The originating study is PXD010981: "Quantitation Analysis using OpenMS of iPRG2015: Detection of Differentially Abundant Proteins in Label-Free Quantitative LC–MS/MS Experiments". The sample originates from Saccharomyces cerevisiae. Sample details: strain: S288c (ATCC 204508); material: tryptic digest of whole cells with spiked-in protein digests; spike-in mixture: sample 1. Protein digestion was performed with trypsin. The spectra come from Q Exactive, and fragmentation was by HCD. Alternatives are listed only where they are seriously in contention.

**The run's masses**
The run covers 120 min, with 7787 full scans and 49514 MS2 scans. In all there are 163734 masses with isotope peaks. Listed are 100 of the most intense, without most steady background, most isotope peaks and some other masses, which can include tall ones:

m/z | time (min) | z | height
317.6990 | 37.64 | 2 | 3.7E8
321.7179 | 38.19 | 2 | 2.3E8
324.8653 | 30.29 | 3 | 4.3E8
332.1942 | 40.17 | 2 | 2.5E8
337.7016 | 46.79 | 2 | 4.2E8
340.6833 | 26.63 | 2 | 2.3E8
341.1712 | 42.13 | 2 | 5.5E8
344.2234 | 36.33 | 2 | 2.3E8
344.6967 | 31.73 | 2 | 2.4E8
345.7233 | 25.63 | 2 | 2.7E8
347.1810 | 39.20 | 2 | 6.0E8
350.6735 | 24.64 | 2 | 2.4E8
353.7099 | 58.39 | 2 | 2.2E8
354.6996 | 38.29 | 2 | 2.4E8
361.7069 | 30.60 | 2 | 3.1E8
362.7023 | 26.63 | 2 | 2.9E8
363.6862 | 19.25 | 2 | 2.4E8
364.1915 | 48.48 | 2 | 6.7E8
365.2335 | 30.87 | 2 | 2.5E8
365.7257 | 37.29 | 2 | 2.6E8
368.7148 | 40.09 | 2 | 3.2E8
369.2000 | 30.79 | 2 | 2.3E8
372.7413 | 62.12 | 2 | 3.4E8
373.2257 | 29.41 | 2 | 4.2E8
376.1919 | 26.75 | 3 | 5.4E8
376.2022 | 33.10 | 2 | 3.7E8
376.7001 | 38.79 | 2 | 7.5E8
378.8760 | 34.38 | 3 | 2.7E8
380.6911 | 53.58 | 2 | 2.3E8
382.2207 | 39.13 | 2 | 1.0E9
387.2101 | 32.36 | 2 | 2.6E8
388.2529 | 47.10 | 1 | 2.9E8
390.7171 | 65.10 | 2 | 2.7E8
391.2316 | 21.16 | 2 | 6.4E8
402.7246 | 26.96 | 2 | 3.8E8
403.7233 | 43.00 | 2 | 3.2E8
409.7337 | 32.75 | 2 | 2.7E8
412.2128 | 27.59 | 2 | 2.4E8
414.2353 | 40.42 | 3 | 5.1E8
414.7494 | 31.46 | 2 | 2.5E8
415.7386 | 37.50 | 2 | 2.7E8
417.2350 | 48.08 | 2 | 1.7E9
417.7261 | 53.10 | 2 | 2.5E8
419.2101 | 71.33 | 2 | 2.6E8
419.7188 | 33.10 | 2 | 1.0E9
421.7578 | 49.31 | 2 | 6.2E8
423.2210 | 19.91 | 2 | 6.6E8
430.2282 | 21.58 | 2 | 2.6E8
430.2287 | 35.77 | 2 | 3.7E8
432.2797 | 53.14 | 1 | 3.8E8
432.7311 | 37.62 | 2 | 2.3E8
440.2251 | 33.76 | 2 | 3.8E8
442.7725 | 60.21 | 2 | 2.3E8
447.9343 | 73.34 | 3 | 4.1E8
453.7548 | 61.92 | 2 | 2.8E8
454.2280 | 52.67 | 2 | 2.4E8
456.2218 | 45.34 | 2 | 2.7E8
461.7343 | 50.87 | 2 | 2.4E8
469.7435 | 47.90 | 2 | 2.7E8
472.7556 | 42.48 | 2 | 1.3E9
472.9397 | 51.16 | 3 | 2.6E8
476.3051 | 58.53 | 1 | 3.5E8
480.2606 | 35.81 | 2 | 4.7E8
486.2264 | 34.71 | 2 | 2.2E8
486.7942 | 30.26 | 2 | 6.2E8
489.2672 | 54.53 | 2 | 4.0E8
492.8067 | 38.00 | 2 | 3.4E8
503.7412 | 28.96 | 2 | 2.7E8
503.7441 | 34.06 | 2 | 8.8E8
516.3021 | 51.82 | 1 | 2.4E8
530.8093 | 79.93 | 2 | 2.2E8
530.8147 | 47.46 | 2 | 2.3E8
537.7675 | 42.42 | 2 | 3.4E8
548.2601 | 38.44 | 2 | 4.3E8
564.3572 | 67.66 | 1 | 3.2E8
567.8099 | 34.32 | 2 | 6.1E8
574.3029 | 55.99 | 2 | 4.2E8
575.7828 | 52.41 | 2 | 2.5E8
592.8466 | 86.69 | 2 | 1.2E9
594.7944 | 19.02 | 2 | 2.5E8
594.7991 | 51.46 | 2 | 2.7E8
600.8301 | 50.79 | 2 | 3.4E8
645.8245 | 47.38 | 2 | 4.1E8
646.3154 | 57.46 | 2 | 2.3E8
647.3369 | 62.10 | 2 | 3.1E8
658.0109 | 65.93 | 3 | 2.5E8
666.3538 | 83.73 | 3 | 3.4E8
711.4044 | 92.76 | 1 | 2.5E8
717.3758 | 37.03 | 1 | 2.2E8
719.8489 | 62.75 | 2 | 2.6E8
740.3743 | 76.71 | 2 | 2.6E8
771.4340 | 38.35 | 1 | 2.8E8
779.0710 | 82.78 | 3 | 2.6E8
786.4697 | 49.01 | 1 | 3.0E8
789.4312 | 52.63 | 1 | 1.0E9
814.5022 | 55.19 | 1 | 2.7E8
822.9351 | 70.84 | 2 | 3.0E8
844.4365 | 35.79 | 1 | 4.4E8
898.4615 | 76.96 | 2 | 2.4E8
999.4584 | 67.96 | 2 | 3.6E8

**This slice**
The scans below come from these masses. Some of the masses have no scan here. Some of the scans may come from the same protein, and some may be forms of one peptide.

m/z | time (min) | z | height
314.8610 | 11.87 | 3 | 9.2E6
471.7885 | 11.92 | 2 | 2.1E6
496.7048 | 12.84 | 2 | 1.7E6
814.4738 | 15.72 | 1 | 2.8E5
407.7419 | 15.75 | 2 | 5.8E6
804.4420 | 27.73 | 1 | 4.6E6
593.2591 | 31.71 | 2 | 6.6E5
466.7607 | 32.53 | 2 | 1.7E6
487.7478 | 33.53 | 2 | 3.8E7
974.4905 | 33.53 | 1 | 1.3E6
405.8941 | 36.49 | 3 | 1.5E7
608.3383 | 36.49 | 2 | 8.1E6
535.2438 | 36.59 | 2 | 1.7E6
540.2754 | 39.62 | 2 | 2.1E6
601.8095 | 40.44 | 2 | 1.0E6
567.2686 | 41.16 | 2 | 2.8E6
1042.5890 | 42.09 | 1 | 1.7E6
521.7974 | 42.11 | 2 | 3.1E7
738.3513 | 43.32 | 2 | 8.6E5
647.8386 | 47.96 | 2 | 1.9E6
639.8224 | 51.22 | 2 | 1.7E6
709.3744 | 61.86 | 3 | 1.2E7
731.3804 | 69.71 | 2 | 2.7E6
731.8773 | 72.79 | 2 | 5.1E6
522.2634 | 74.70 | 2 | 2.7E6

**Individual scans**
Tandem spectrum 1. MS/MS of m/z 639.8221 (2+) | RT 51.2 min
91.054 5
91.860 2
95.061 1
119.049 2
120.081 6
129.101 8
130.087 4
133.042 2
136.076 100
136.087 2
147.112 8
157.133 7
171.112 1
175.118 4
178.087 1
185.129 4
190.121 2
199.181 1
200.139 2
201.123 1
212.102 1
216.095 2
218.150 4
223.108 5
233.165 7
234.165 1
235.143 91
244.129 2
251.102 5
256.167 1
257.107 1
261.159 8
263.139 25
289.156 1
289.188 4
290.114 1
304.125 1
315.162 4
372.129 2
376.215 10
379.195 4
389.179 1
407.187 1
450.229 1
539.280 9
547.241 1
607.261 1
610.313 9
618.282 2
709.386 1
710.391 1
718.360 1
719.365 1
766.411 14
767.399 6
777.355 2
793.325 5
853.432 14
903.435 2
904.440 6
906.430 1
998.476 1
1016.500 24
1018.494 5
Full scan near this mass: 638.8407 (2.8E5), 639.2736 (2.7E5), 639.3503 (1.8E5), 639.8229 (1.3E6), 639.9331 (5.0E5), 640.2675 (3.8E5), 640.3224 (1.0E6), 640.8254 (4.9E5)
Marked peaks:
  147.112 y1+ +K
  218.150 y2+ +A
  289.188 y3+ +A
  376.215 y4+ +S
  539.280 y5+ +Y
  610.313 y6+ +A
  709.386 y7+ +V
  766.411 y8+ +G
  853.432 y9+ +S
  1016.500 y10+ +Y
  263.139 b2+ +YV
  903.435 b8+
  129.101 y1-H2O+
  130.087 y1-NH3+
  200.139 y2-H2O+
  201.123 y2-NH3+
  998.476 y10-H2O+
  235.143 a2+
  171.112 internal VA
  223.108 internal YS-CO
  244.129 internal SGV
  251.102 internal YS
  315.162 internal SGVA
  136.076 immonium Y
Peptide call: YVYSGVAYSAAK
How sure: almost certain
Could also be: none

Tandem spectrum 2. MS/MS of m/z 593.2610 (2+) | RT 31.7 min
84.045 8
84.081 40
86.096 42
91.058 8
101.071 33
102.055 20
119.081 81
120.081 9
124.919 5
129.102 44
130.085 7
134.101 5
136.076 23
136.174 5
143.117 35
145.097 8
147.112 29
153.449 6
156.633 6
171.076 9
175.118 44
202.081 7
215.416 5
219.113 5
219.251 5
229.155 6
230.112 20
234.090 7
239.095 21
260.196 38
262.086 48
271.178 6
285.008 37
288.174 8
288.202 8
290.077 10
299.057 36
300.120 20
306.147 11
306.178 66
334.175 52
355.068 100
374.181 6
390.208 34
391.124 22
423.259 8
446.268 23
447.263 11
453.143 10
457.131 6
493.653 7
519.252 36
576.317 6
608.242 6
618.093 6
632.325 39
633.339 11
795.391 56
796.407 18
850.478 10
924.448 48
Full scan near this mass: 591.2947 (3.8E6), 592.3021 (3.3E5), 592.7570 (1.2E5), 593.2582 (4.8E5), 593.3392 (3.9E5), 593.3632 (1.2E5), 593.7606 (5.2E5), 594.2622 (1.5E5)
Marked peaks:
  175.118 y1+ +R
  390.208 y3+ +SQ
  519.252 y4+ +E
  632.325 y5+ +I
  795.391 y6+ +Y
  924.448 y7+ +E
  262.086 b2+ +TC[+57.0215]
  391.124 b3+ +E
  234.090 a2+
  453.143 internal C[+57.0215]EY
  84.045 immonium E-H2O
  86.096 immonium L/I
  101.071 immonium Q
  102.055 immonium E
  136.076 immonium Y
Peptide call: TC[+57.0215]EYIESQR
How sure: almost certain
Could also be: none

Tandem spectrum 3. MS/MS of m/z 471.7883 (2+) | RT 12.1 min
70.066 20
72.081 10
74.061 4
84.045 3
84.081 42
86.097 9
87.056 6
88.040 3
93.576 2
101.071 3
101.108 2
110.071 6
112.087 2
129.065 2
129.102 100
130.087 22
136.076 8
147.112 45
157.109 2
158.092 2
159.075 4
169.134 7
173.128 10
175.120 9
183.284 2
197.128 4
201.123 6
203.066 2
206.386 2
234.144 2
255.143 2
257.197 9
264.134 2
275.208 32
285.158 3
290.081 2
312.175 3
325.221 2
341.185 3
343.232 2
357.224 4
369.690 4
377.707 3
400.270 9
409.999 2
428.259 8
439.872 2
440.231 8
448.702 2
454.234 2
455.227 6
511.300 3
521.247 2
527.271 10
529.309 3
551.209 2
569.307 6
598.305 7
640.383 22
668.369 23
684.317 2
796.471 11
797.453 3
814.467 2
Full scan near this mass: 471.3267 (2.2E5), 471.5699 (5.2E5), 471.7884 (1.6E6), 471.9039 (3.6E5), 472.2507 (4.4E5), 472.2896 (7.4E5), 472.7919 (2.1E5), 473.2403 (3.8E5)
Marked peaks:
  147.112 y1+ +K
  275.208 y2+ +K
  357.224 b3+ +RTV
  569.307 b5+ +DP
  285.158 b5++
  668.369 b6+ +V
  796.471 b7+ +K
  129.102 y1-H2O+
  130.087 y1-NH3+
  257.197 y2-H2O+
  454.234 b4-H2O+
  455.227 b4-NH3+
  640.383 a6+
  70.066 immonium P
  72.081 immonium V
  74.061 immonium T
  84.081 immonium K-NH3
  88.040 immonium D
  101.108 immonium K
  112.087 immonium R-NH3
Peptide call: RTVDPVKK
How sure: highly likely
Could also be: none

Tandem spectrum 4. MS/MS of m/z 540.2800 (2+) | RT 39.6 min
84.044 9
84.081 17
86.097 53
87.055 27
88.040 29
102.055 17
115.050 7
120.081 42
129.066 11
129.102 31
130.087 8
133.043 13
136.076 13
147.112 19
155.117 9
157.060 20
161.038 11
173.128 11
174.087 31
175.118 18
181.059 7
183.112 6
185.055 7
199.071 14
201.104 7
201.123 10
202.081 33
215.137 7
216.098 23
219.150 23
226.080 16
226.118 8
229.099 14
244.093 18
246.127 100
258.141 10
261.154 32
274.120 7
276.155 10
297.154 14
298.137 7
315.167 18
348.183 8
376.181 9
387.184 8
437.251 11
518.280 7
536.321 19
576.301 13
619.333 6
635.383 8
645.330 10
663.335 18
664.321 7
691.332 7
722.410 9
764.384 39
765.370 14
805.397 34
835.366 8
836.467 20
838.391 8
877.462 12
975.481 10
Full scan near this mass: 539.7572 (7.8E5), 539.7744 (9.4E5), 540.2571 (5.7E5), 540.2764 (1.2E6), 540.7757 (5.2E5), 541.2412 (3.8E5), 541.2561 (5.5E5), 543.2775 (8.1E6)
Marked peaks:
  175.118 y1+ +R
  437.251 y3+ +YV
  536.321 y4+ +V
  635.383 y5+ +V
  722.410 y6+ +S
  836.467 y7+ +N
  244.093 b2+ +NE
  226.080 b2-H2O+
  87.055 a1+
  216.098 a2+
  84.044 immonium E-H2O
  102.055 immonium E
  136.076 immonium Y
Peptide call: NENSVVYVR
How sure: highly likely
Could also be: none

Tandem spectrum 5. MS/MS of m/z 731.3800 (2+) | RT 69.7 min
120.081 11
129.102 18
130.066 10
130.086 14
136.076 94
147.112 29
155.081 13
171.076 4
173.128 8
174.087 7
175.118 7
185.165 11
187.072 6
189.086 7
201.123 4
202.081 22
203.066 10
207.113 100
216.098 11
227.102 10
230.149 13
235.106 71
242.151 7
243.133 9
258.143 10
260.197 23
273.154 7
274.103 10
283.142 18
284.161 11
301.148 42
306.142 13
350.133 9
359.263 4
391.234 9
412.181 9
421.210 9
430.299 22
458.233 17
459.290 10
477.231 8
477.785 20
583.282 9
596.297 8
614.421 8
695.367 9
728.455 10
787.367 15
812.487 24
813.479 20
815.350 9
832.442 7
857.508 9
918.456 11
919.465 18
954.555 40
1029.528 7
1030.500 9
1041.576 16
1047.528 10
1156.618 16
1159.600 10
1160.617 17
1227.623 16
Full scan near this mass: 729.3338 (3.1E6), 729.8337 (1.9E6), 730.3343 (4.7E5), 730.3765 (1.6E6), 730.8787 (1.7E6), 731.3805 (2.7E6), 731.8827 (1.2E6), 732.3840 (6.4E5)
Marked peaks:
  147.112 y1+ +K
  260.197 y2+ +I
  359.263 y3+ +V
  430.299 y4+ +A
  614.421 y6+ +AI
  728.455 y7+ +N
  857.508 y8+ +E
  954.555 y9+ +P
  477.785 y9++
  1041.576 y10+ +S
  1156.618 y11+ +D
  235.106 b2+ +AY
  306.142 b3+ +A
  129.102 y1-H2O+
  130.086 y1-NH3+
  207.113 a2+
  203.066 internal DS
  227.102 internal PE
  274.103 internal ADS
  350.133 internal YAD
  412.181 internal PENA
  596.297 internal PENAIA
  136.076 immonium Y
Peptide call: AYADSPENAIAVIK
How sure: almost certain
Could also be: none

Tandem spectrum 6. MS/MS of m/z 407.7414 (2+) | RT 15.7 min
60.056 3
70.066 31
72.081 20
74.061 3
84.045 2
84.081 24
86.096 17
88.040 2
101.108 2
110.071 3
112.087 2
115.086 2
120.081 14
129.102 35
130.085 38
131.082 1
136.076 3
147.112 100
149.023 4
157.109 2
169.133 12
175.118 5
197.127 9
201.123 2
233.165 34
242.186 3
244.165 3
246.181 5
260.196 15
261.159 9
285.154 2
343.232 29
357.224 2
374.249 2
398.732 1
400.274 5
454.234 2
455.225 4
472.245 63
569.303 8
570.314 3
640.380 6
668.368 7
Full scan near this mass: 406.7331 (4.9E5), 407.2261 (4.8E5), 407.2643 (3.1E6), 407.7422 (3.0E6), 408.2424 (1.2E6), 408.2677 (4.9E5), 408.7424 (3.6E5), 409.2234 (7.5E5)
Compared with scan 3, this peptide measures about 128.09 Da lighter. Shared peaks include that scan's b3+, b5+, b5++, b6+ and y1+.
Marked peaks:
  147.112 y1+ +K
  246.181 y2+ +V
  343.232 y3+ +P
  357.224 b3+ +RTV
  472.245 b4+ +D
  569.303 b5+ +P
  285.154 b5++
  668.368 b6+ +V
  129.102 y1-H2O+
  130.085 y1-NH3+
  454.234 b4-H2O+
  455.225 b4-NH3+
  398.732 precursor-H2O++
  169.133 internal PV-CO
  197.127 internal PV
  201.123 internal TV
  70.066 immonium P
  72.081 immonium V
  74.061 immonium T
  84.081 immonium K-NH3
  88.040 immonium D
  101.108 immonium K
  112.087 immonium R-NH3
Peptide call: RTVDPVK
How sure: almost certain
Could also be: none

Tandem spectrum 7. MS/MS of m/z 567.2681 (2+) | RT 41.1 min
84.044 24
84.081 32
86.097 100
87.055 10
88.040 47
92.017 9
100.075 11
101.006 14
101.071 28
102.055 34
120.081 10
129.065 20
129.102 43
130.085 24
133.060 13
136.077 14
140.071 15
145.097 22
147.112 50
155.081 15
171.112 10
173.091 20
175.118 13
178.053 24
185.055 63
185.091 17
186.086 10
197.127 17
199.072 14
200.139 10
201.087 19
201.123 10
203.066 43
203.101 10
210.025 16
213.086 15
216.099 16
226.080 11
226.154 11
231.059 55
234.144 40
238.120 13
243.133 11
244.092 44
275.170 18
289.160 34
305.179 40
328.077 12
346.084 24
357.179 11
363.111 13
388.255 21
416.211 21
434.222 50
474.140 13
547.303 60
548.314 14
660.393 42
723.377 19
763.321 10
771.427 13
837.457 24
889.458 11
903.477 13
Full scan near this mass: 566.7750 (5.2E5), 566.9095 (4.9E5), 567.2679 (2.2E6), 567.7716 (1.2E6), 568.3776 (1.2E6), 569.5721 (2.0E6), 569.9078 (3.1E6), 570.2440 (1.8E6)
Marked peaks:
  147.112 y1+ +K
  234.144 y2+ +S
  305.179 y3+ +A
  434.222 y4+ +E
  547.303 y5+ +I
  660.393 y6+ +L
  903.477 y8+ +DQ
  231.059 b2+ +DD
  346.084 b3+ +D
  474.140 b4+ +Q
  129.102 y1-H2O+
  130.085 y1-NH3+
  416.211 y4-H2O+
  771.427 y7-NH3+
  328.077 b3-H2O+
  88.040 a1+
  203.066 a2+
  173.091 internal EA-CO
  201.087 internal EA
  216.099 internal DQ-CO
  243.133 internal IE
  244.092 internal DQ
  84.044 immonium E-H2O
  84.081 immonium K-NH3
  86.097 immonium L/I
  101.071 immonium Q
  102.055 immonium E
Peptide call: DDDQLIEASK
How sure: almost certain
Could also be: none

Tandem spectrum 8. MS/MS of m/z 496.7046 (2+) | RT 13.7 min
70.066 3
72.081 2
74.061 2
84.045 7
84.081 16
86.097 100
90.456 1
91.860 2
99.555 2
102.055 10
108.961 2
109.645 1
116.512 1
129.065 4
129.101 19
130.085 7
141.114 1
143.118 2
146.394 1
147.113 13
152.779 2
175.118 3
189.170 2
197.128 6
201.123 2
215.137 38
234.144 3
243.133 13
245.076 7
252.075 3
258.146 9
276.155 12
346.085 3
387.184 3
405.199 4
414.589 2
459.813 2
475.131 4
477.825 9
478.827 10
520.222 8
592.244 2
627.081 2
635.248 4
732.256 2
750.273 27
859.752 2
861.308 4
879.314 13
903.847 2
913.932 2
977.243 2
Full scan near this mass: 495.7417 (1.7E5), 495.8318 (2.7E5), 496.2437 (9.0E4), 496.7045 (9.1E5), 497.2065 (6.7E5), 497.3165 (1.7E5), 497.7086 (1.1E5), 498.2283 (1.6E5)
Marked peaks:
  147.113 y1+ +K
  276.155 y2+ +E
  405.199 y3+ +E
  520.222 y4+ +D
  635.248 y5+ +D
  750.273 y6+ +D
  879.314 y7+ +E
  243.133 b2+ +LE
  129.101 y1-H2O+
  130.085 y1-NH3+
  258.146 y2-H2O+
  387.184 y3-H2O+
  732.256 y6-H2O+
  861.308 y7-H2O+
  215.137 a2+
  245.076 internal ED
  346.085 internal DDD
  475.131 internal EDDD
  84.045 immonium E-H2O
  84.081 immonium K-NH3
  86.097 immonium L/I
  102.055 immonium E
Peptide call: LEDDDEEK
How sure: almost certain
Could also be: none

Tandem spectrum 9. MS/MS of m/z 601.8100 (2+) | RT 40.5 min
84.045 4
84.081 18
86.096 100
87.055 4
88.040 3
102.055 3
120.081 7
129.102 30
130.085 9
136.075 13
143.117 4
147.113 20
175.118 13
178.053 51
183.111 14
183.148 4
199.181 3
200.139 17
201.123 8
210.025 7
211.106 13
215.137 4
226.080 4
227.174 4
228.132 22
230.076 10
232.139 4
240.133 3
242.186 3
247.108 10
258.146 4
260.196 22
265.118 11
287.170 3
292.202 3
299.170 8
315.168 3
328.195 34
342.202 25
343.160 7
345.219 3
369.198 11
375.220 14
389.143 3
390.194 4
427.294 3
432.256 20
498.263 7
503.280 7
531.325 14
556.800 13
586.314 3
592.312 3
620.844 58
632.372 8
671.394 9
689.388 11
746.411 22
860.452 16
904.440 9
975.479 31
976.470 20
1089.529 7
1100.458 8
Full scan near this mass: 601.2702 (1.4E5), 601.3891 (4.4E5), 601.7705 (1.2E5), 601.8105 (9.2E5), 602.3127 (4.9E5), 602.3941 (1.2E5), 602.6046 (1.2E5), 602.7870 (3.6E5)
Marked peaks:
  175.118 y1+ +R
  232.139 y2+ +G
  345.219 y3+ +L
  432.256 y4+ +S
  531.325 y5+ +V
  632.372 y6+ +T
  689.388 y7+ +G
  746.411 y8+ +G
  860.452 y9+ +N
  975.479 y10+ +D
  1089.529 y11+ +N
  228.132 b2+ +IN
  343.160 b3+ +D
  328.195 y3-NH3+
  671.394 y7-H2O+
  211.106 b2-NH3+
  200.139 a2+
  315.168 a3+
  183.111 internal TV-H2O
  201.123 internal TV
  230.076 internal ND
  86.096 immonium L/I
  87.055 immonium N
  88.040 immonium D
Peptide call: INDNGGTVSLGR
How sure: almost certain
Could also be: none

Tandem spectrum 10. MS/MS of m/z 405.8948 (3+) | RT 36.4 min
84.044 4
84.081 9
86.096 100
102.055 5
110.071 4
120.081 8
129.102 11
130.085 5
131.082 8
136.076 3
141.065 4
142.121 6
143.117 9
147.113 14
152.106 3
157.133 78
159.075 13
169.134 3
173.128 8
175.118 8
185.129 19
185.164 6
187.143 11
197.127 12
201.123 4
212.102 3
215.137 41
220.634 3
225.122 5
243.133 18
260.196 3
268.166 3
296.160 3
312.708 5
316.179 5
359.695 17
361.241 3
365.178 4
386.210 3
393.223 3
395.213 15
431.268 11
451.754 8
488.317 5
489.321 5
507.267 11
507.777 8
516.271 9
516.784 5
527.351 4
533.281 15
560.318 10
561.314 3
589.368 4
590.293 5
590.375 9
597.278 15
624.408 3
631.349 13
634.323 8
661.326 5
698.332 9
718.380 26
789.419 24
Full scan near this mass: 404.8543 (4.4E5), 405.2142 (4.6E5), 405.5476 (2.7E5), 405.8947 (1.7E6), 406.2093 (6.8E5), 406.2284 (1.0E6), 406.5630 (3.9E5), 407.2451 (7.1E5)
Marked peaks:
  147.113 y1+ +K
  431.268 y3+ +QR
  560.318 y4+ +E
  631.349 y5+ +A
  316.179 y5++
  718.380 y6+ +S
  359.695 y6++
  789.419 y7+ +A
  395.213 y7++
  451.754 y8++ +L
  516.271 y9++ +E
  185.129 b2+ +AL
  129.102 y1-H2O+
  130.085 y1-NH3+
  386.210 y7-H2O++
  507.267 y9-H2O++
  296.160 b3-H2O+
  157.133 a2+
  131.082 internal AS-CO
  141.065 internal AS-H2O
  159.075 internal AS
  215.137 internal LE-CO
  225.122 internal LE-H2O
  243.133 internal LE
  84.044 immonium E-H2O
  84.081 immonium K-NH3
  86.096 immonium L/I
  102.055 immonium E
Peptide call: ALELASAEQRK
How sure: almost certain
Could also be: none

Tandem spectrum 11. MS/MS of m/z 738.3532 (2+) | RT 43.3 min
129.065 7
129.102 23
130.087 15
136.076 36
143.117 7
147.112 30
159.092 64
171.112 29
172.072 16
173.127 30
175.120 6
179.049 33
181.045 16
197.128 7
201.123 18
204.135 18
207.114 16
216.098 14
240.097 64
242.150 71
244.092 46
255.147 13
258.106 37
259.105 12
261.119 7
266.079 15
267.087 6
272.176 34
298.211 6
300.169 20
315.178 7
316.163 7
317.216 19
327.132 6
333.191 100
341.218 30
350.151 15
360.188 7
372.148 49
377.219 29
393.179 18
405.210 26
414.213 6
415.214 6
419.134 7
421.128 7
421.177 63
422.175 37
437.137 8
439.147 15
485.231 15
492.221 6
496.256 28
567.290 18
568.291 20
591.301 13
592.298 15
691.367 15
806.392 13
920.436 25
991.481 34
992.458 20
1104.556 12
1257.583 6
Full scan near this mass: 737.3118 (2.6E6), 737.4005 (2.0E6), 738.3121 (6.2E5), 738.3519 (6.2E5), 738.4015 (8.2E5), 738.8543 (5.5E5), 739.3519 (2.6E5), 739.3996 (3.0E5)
Marked peaks:
  147.112 y1+ +K
  691.367 y6+
  806.392 y7+ +D
  920.436 y8+ +N
  991.481 y9+ +A
  1104.556 y10+ +L
  129.065 b1+ +[+57.0215]-A
  244.092 b2+ +D
  372.148 b3+ +Q
  485.231 b4+ +L
  129.102 y1-H2O+
  130.087 y1-NH3+
  216.098 a2+
Peptide call: [+57.0215]-ADQLANDTENSLK
How sure: more likely than not
Could also be: [+57.0215]-ADQLANDTENSIK (less likely)
These differ only by I and L, which have the same mass.

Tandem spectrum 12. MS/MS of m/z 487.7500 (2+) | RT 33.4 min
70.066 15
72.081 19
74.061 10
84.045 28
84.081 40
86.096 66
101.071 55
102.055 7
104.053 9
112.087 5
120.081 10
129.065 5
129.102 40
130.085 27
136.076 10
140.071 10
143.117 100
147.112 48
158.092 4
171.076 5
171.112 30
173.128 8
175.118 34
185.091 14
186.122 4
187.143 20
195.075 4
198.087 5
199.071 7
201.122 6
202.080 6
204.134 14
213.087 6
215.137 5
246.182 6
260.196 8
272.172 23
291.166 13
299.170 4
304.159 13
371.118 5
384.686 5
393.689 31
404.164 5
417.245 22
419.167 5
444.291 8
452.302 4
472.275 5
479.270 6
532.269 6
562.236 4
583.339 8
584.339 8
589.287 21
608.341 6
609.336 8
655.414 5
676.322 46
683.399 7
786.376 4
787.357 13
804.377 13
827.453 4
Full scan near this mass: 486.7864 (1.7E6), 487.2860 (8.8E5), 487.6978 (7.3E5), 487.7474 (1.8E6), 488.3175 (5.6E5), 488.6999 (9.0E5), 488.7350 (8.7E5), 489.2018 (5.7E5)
Marked peaks:
  175.118 y1+ +R
  304.159 y2+ +E
  417.245 y3+ +L
  532.269 y4+ +D
  589.287 y5+ +G
  676.322 y6+ +S
  804.377 y7+ +Q
  171.112 b2+ +GL
  299.170 b3+ +Q
  158.092 y1-NH3+
  786.376 y7-H2O+
  787.357 y7-NH3+
  393.689 y7-H2O++
  143.117 a2+
  84.045 immonium E-H2O
  86.096 immonium L/I
  101.071 immonium Q
  102.055 immonium E
  112.087 immonium R-NH3
Peptide call: GLQSGDLER
How sure: almost certain
Could also be: none

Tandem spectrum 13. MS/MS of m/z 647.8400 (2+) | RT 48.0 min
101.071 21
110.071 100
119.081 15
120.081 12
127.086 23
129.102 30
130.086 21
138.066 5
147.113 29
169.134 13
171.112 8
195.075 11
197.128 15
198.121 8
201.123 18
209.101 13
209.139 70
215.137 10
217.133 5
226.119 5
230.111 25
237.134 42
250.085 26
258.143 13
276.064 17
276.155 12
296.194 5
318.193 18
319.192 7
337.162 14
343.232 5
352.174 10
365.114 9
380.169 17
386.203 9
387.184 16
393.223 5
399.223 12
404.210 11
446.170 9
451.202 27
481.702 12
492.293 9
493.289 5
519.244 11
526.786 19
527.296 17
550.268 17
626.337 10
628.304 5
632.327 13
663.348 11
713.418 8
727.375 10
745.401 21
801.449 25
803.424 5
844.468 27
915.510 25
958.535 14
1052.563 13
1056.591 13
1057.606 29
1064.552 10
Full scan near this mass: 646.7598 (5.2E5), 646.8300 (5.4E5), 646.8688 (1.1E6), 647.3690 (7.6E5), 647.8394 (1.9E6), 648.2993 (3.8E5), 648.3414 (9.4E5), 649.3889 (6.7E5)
Marked peaks:
  147.113 y1+ +K
  276.155 y2+ +E
  404.210 y3+ +Q
  519.244 y4+ +D
  632.327 y5+ +L
  745.401 y6+ +I
  844.468 y7+ +V
  915.510 y8+ +A
  1052.563 y9+ +H
  526.786 y9++
  380.169 b3+ +[+43.0058]-AQH
  451.202 b4+ +A
  550.268 b5+ +V
  663.348 b6+ +I
  129.102 y1-H2O+
  130.086 y1-NH3+
  258.143 y2-H2O+
  386.203 y3-H2O+
  387.184 y3-NH3+
  352.174 a3+
  337.162 internal QHA
  101.071 immonium Q
  110.071 immonium H
Peptide call: [+43.0058]-AQHAVILDQEK
How sure: highly likely
Could also be: none

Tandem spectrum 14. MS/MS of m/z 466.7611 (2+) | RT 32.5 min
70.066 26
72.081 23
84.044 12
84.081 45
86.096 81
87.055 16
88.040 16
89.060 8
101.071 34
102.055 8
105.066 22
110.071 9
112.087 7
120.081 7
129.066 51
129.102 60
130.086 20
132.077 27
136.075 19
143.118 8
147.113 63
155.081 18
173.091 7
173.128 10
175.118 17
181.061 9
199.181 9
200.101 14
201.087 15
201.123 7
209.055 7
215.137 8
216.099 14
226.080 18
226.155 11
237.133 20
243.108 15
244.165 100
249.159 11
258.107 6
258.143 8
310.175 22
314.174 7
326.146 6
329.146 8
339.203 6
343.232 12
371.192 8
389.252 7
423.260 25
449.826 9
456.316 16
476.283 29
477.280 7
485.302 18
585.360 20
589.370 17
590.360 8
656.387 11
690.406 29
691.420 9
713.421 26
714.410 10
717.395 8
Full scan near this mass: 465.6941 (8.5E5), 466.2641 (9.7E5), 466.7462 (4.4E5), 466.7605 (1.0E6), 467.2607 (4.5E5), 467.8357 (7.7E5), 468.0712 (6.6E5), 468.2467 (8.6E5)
Marked peaks:
  175.118 y1+ +R
  389.252 y3+ +TI
  476.283 y4+ +S
  589.370 y5+ +I
  690.406 y6+ +T
  243.108 b2+ +NQ
  226.080 b2-NH3+
  326.146 b3-H2O+
  87.055 a1+
  84.044 immonium Q-NH3
  86.096 immonium L/I
  101.071 immonium Q
  112.087 immonium R-NH3
Peptide call: NQTISTIR
How sure: almost certain
Could also be: none

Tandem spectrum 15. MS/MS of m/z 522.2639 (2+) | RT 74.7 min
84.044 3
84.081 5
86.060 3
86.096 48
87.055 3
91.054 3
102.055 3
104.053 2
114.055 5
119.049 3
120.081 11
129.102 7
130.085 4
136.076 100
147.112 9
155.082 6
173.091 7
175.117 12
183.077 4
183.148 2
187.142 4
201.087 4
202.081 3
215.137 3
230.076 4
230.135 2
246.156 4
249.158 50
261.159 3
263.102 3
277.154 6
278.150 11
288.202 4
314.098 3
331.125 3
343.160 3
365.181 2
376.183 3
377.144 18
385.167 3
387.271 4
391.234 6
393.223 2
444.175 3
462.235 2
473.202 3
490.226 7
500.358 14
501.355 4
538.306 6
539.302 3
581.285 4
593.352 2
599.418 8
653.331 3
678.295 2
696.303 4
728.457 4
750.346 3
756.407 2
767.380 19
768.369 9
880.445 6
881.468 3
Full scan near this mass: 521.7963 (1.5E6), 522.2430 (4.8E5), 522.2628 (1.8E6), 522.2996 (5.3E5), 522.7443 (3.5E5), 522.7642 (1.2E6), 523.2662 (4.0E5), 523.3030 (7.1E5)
Marked peaks:
  147.112 y1+ +K
  278.150 y2+ +M
  391.234 y3+ +L
  538.306 y4+ +F
  653.331 y5+ +D
  767.380 y6+ +N
  880.445 y7+ +L
  277.154 b2+ +YL
  129.102 y1-H2O+
  130.085 y1-NH3+
  750.346 y6-NH3+
  249.158 a2+
  202.081 internal ND-CO
  230.076 internal ND
  261.159 internal FL
  263.102 internal DF
  343.160 internal LND
  376.183 internal DFL
  377.144 internal NDF
  490.226 internal LNDF
  84.081 immonium K-NH3
  86.096 immonium L/I
  87.055 immonium N
  104.053 immonium M
  120.081 immonium F
  136.076 immonium Y
Peptide call: YLNDFLMK
How sure: almost certain
Could also be: none

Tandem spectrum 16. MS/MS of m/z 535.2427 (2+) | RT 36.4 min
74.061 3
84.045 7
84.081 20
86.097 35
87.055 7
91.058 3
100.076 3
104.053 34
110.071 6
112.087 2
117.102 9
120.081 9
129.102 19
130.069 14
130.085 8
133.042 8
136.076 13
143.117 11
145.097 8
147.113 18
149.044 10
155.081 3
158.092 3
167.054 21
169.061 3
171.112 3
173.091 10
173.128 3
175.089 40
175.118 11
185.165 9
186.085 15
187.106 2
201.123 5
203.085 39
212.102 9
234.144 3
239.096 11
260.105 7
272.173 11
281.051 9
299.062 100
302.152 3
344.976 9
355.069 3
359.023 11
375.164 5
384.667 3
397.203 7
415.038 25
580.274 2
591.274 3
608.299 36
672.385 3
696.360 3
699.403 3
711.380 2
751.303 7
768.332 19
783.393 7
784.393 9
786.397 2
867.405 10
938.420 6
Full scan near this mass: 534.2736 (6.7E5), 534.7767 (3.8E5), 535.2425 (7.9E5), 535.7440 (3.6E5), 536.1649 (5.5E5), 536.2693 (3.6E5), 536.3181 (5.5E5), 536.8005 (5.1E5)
Marked peaks:
  147.113 y1+ +K
  234.144 y2+ +S
  397.203 y3+ +Y
  608.299 y5+ +PN
  768.332 y6+ +C[+57.0215]
  384.667 y6++
  867.405 y7+ +V
  203.085 b2+ +MA
  302.152 b3+ +V
  129.102 y1-H2O+
  130.085 y1-NH3+
  591.274 y5-NH3+
  751.303 y6-NH3+
  175.089 a2+
  375.164 internal PNY
  84.081 immonium K-NH3
  87.055 immonium N
  104.053 immonium M
  133.042 immonium C(cam)
  136.076 immonium Y
Peptide call: MAVC[+57.0215]PNYSK
How sure: almost certain
Could also be: none

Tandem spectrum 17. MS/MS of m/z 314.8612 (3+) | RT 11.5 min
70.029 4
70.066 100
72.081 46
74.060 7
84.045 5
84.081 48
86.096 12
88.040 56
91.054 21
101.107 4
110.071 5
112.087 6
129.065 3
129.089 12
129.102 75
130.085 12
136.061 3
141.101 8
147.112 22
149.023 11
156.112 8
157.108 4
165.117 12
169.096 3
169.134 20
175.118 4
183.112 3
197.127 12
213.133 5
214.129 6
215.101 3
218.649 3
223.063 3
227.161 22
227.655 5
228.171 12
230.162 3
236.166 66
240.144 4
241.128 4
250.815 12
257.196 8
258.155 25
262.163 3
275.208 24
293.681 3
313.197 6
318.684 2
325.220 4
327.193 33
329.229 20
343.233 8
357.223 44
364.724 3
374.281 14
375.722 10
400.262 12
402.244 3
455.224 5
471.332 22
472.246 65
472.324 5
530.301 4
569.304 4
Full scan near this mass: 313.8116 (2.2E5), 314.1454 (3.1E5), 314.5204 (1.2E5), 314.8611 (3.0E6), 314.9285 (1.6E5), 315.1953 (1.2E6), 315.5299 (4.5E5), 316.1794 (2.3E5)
The same neutral mass as scan 3, in a different charge state. Shared peaks include that scan's b3+, b5+, y1+ and y2+.
Marked peaks:
  147.112 y1+ +K
  74.060 y1++
  275.208 y2+ +K
  374.281 y3+ +V
  471.332 y4+ +P
  236.166 y4++
  293.681 y5++ +D
  258.155 b2+ +RT
  357.223 b3+ +V
  472.246 b4+ +D
  569.304 b5+ +P
  129.102 y1-H2O+
  130.085 y1-NH3+
  257.196 y2-H2O+
  227.655 y4-NH3++
  240.144 b2-H2O+
  241.128 b2-NH3+
  455.224 b4-NH3+
  230.162 a2+
  329.229 a3+
  169.134 internal PV-CO
  197.127 internal PV
  215.101 internal VD
  228.171 internal VK
  325.220 internal PVK
  70.066 immonium P
  72.081 immonium V
  84.081 immonium K-NH3
  88.040 immonium D
  101.107 immonium K
  112.087 immonium R-NH3
Peptide call: RTVDPVKK
How sure: almost certain
Could also be: none

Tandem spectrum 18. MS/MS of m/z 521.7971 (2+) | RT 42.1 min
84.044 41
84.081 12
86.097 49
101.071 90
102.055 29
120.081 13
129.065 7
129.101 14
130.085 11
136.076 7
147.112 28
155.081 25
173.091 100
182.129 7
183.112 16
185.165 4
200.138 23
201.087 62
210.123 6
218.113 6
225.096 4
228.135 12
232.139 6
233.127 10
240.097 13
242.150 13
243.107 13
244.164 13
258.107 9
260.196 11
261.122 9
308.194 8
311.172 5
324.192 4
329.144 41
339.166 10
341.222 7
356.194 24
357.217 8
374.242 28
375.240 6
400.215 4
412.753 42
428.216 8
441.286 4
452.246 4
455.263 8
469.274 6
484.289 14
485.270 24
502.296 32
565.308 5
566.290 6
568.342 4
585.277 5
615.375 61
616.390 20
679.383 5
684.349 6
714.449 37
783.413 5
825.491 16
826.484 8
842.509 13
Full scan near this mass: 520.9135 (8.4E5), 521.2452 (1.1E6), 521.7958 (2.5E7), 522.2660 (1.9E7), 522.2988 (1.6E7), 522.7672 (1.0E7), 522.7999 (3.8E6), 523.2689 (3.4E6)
Marked peaks:
  147.112 y1+ +K
  260.196 y2+ +I
  374.242 y3+ +N
  502.296 y4+ +Q
  615.375 y5+ +I
  308.194 y5++
  714.449 y6+ +V
  842.509 y7+ +Q
  201.087 b2+ +AE
  329.144 b3+ +Q
  428.216 b4+ +V
  129.101 y1-H2O+
  130.085 y1-NH3+
  357.217 y3-NH3+
  484.289 y4-H2O+
  485.270 y4-NH3+
  825.491 y7-NH3+
  173.091 a2+
  400.215 a4+
  200.138 internal QV-CO
  228.135 internal QV
  240.097 internal EQ-H2O
  242.150 internal IQ
  243.107 internal QN
  258.107 internal EQ
  356.194 internal IQN
  455.263 internal VIQN
  469.274 internal QVIQ
  84.044 immonium E-H2O
  84.081 immonium K-NH3
  86.097 immonium L/I
  101.071 immonium Q
  102.055 immonium E
Peptide call: AEQVIQNIK
How sure: almost certain
Could also be: none

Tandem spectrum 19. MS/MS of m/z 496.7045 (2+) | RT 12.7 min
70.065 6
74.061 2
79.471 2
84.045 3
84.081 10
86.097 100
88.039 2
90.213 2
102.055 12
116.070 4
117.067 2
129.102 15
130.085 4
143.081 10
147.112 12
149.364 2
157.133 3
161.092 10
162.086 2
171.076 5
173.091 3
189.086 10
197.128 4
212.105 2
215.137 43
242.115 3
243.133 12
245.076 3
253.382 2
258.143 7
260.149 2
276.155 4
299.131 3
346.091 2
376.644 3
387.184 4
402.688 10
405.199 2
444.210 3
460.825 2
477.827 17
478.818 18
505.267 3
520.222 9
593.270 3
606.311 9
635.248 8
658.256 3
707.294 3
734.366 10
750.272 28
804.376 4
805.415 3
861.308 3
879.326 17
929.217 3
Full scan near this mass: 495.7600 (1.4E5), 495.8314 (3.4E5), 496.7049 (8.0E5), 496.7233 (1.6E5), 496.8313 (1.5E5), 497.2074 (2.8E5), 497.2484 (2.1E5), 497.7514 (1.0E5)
Same precursor as scan 8. The peaks in common include that scan's b2+, y1+, y2+, y3+, y4+, y5+, y6+ and y7+.
Marked peaks:
  147.112 y1+ +K
  276.155 y2+ +E
  405.199 y3+ +E
  520.222 y4+ +D
  635.248 y5+ +D
  750.272 y6+ +D
  879.326 y7+ +E
  243.133 b2+ +LE
  129.102 y1-H2O+
  130.085 y1-NH3+
  258.143 y2-H2O+
  387.184 y3-H2O+
  861.308 y7-H2O+
  215.137 a2+
  245.076 internal ED
  84.045 immonium E-H2O
  84.081 immonium K-NH3
  86.097 immonium L/I
  88.039 immonium D
  102.055 immonium E
Peptide call: LEDDDEEK
How sure: almost certain
Could also be: none

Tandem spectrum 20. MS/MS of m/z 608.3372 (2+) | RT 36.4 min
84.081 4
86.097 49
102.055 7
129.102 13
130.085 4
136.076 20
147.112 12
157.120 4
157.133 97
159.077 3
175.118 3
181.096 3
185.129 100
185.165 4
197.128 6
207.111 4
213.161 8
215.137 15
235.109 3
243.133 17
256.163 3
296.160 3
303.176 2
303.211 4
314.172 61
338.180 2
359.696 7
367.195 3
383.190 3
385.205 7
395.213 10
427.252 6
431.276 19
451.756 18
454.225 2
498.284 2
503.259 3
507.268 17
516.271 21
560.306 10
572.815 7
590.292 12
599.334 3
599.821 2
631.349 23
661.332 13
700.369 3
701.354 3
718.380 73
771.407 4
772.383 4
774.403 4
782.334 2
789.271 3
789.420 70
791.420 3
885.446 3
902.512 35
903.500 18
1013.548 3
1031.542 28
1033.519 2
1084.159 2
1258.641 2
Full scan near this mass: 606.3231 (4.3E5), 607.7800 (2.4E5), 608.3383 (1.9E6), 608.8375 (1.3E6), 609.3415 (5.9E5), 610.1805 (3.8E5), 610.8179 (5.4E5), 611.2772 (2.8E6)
Same neutral mass as scan 10, in a different charge state and at about the same time. Shared peaks include scan 10's y4+, y5+, y6+, y6++, y7+, y7++, y8++ and y9++.
Marked peaks:
  147.112 y1+ +K
  303.211 y2+ +R
  431.276 y3+ +Q
  560.306 y4+ +E
  631.349 y5+ +A
  718.380 y6+ +S
  359.696 y6++
  789.420 y7+ +A
  395.213 y7++
  902.512 y8+ +L
  451.756 y8++
  1031.542 y9+ +E
  516.271 y9++
  572.815 y10++ +L
  185.129 b2+ +AL
  314.172 b3+ +E
  427.252 b4+ +L
  498.284 b5+ +A
  129.102 y1-H2O+
  130.085 y1-NH3+
  700.369 y6-H2O+
  701.354 y6-NH3+
  771.407 y7-H2O+
  772.383 y7-NH3+
  1013.548 y9-H2O+
  507.268 y9-H2O++
  296.160 b3-H2O+
  157.133 a2+
  599.334 precursor-H2O++
  599.821 precursor-NH3++
  159.077 internal AS
  215.137 internal LE-CO
  243.133 internal LE
  84.081 immonium K-NH3
  86.097 immonium L/I
  102.055 immonium E
Peptide call: ALELASAEQRK
How sure: almost certain
Could also be: none

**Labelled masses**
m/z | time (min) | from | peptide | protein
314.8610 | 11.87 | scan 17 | RTVDPVKK | SSC1 (or a close relative)
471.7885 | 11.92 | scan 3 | RTVDPVKK | SSC1 (or a close relative)
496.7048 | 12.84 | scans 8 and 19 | LEDDDEEK | NOP56
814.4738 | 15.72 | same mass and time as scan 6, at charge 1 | RTVDPVK | SSC1 (or a close relative)
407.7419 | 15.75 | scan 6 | RTVDPVK | SSC1 (or a close relative)
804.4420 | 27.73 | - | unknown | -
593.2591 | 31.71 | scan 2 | TC[+57.0215]EYIESQR | VPS35
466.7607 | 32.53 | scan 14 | NQTISTIR | PAP2
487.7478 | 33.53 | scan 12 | GLQSGDLER | NOP56
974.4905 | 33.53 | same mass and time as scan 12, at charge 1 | GLQSGDLER | NOP56
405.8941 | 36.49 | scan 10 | ALELASAEQRK | ERG20
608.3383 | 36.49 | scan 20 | ALELASAEQRK | ERG20
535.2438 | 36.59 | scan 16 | MAVC[+57.0215]PNYSK | ARO9
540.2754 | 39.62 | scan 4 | NENSVVYVR | PTC4
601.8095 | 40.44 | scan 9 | INDNGGTVSLGR | PTC4
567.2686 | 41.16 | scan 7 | DDDQLIEASK | ARO9
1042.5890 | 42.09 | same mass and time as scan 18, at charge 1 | AEQVIQNIK | HMF1
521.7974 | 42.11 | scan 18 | AEQVIQNIK | HMF1
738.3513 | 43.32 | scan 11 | [+57.0215]-ADQLANDTENSLK (I or L uncertain) | SSC1 (or a close relative)
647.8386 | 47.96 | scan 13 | [+43.0058]-AQHAVILDQEK | RPS25A (or a close relative)
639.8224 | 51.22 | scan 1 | YVYSGVAYSAAK | CDC8
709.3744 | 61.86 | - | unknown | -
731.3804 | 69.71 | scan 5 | AYADSPENAIAVIK | VPS35
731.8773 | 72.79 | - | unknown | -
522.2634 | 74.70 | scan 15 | YLNDFLMK | ARO9

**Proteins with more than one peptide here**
- Scans 2 and 5: 2 peptides of Vacuolar protein sorting-associated protein 35 (VPS35, P34110). These scans cover residues 2-15 and 925-933 of its 944 residues.
- Scans 3, 6, 11 and 17: 3 peptides of Import motor subunit, mitochondrial (SSC1, P0CS90). These scans cover residues 338-345 and 562-574 of its 654 residues. Each could also come from a close relative.
- Scans 4 and 9: 2 peptides of Protein phosphatase 2C homolog 4 (PTC4, P38089). These scans cover residues 54-62 and 228-239 of its 393 residues.
- Scans 7, 15 and 16: 3 peptides of Aromatic amino acid aminotransferase 2 (ARO9, P38840). These scans cover residues 291-298, 466-474 and 489-498 of its 513 residues.
- Scans 8, 12 and 19: 2 peptides of Nucleolar protein 56 (NOP56, Q12460). These scans cover residues 141-149 and 458-465 of its 504 residues.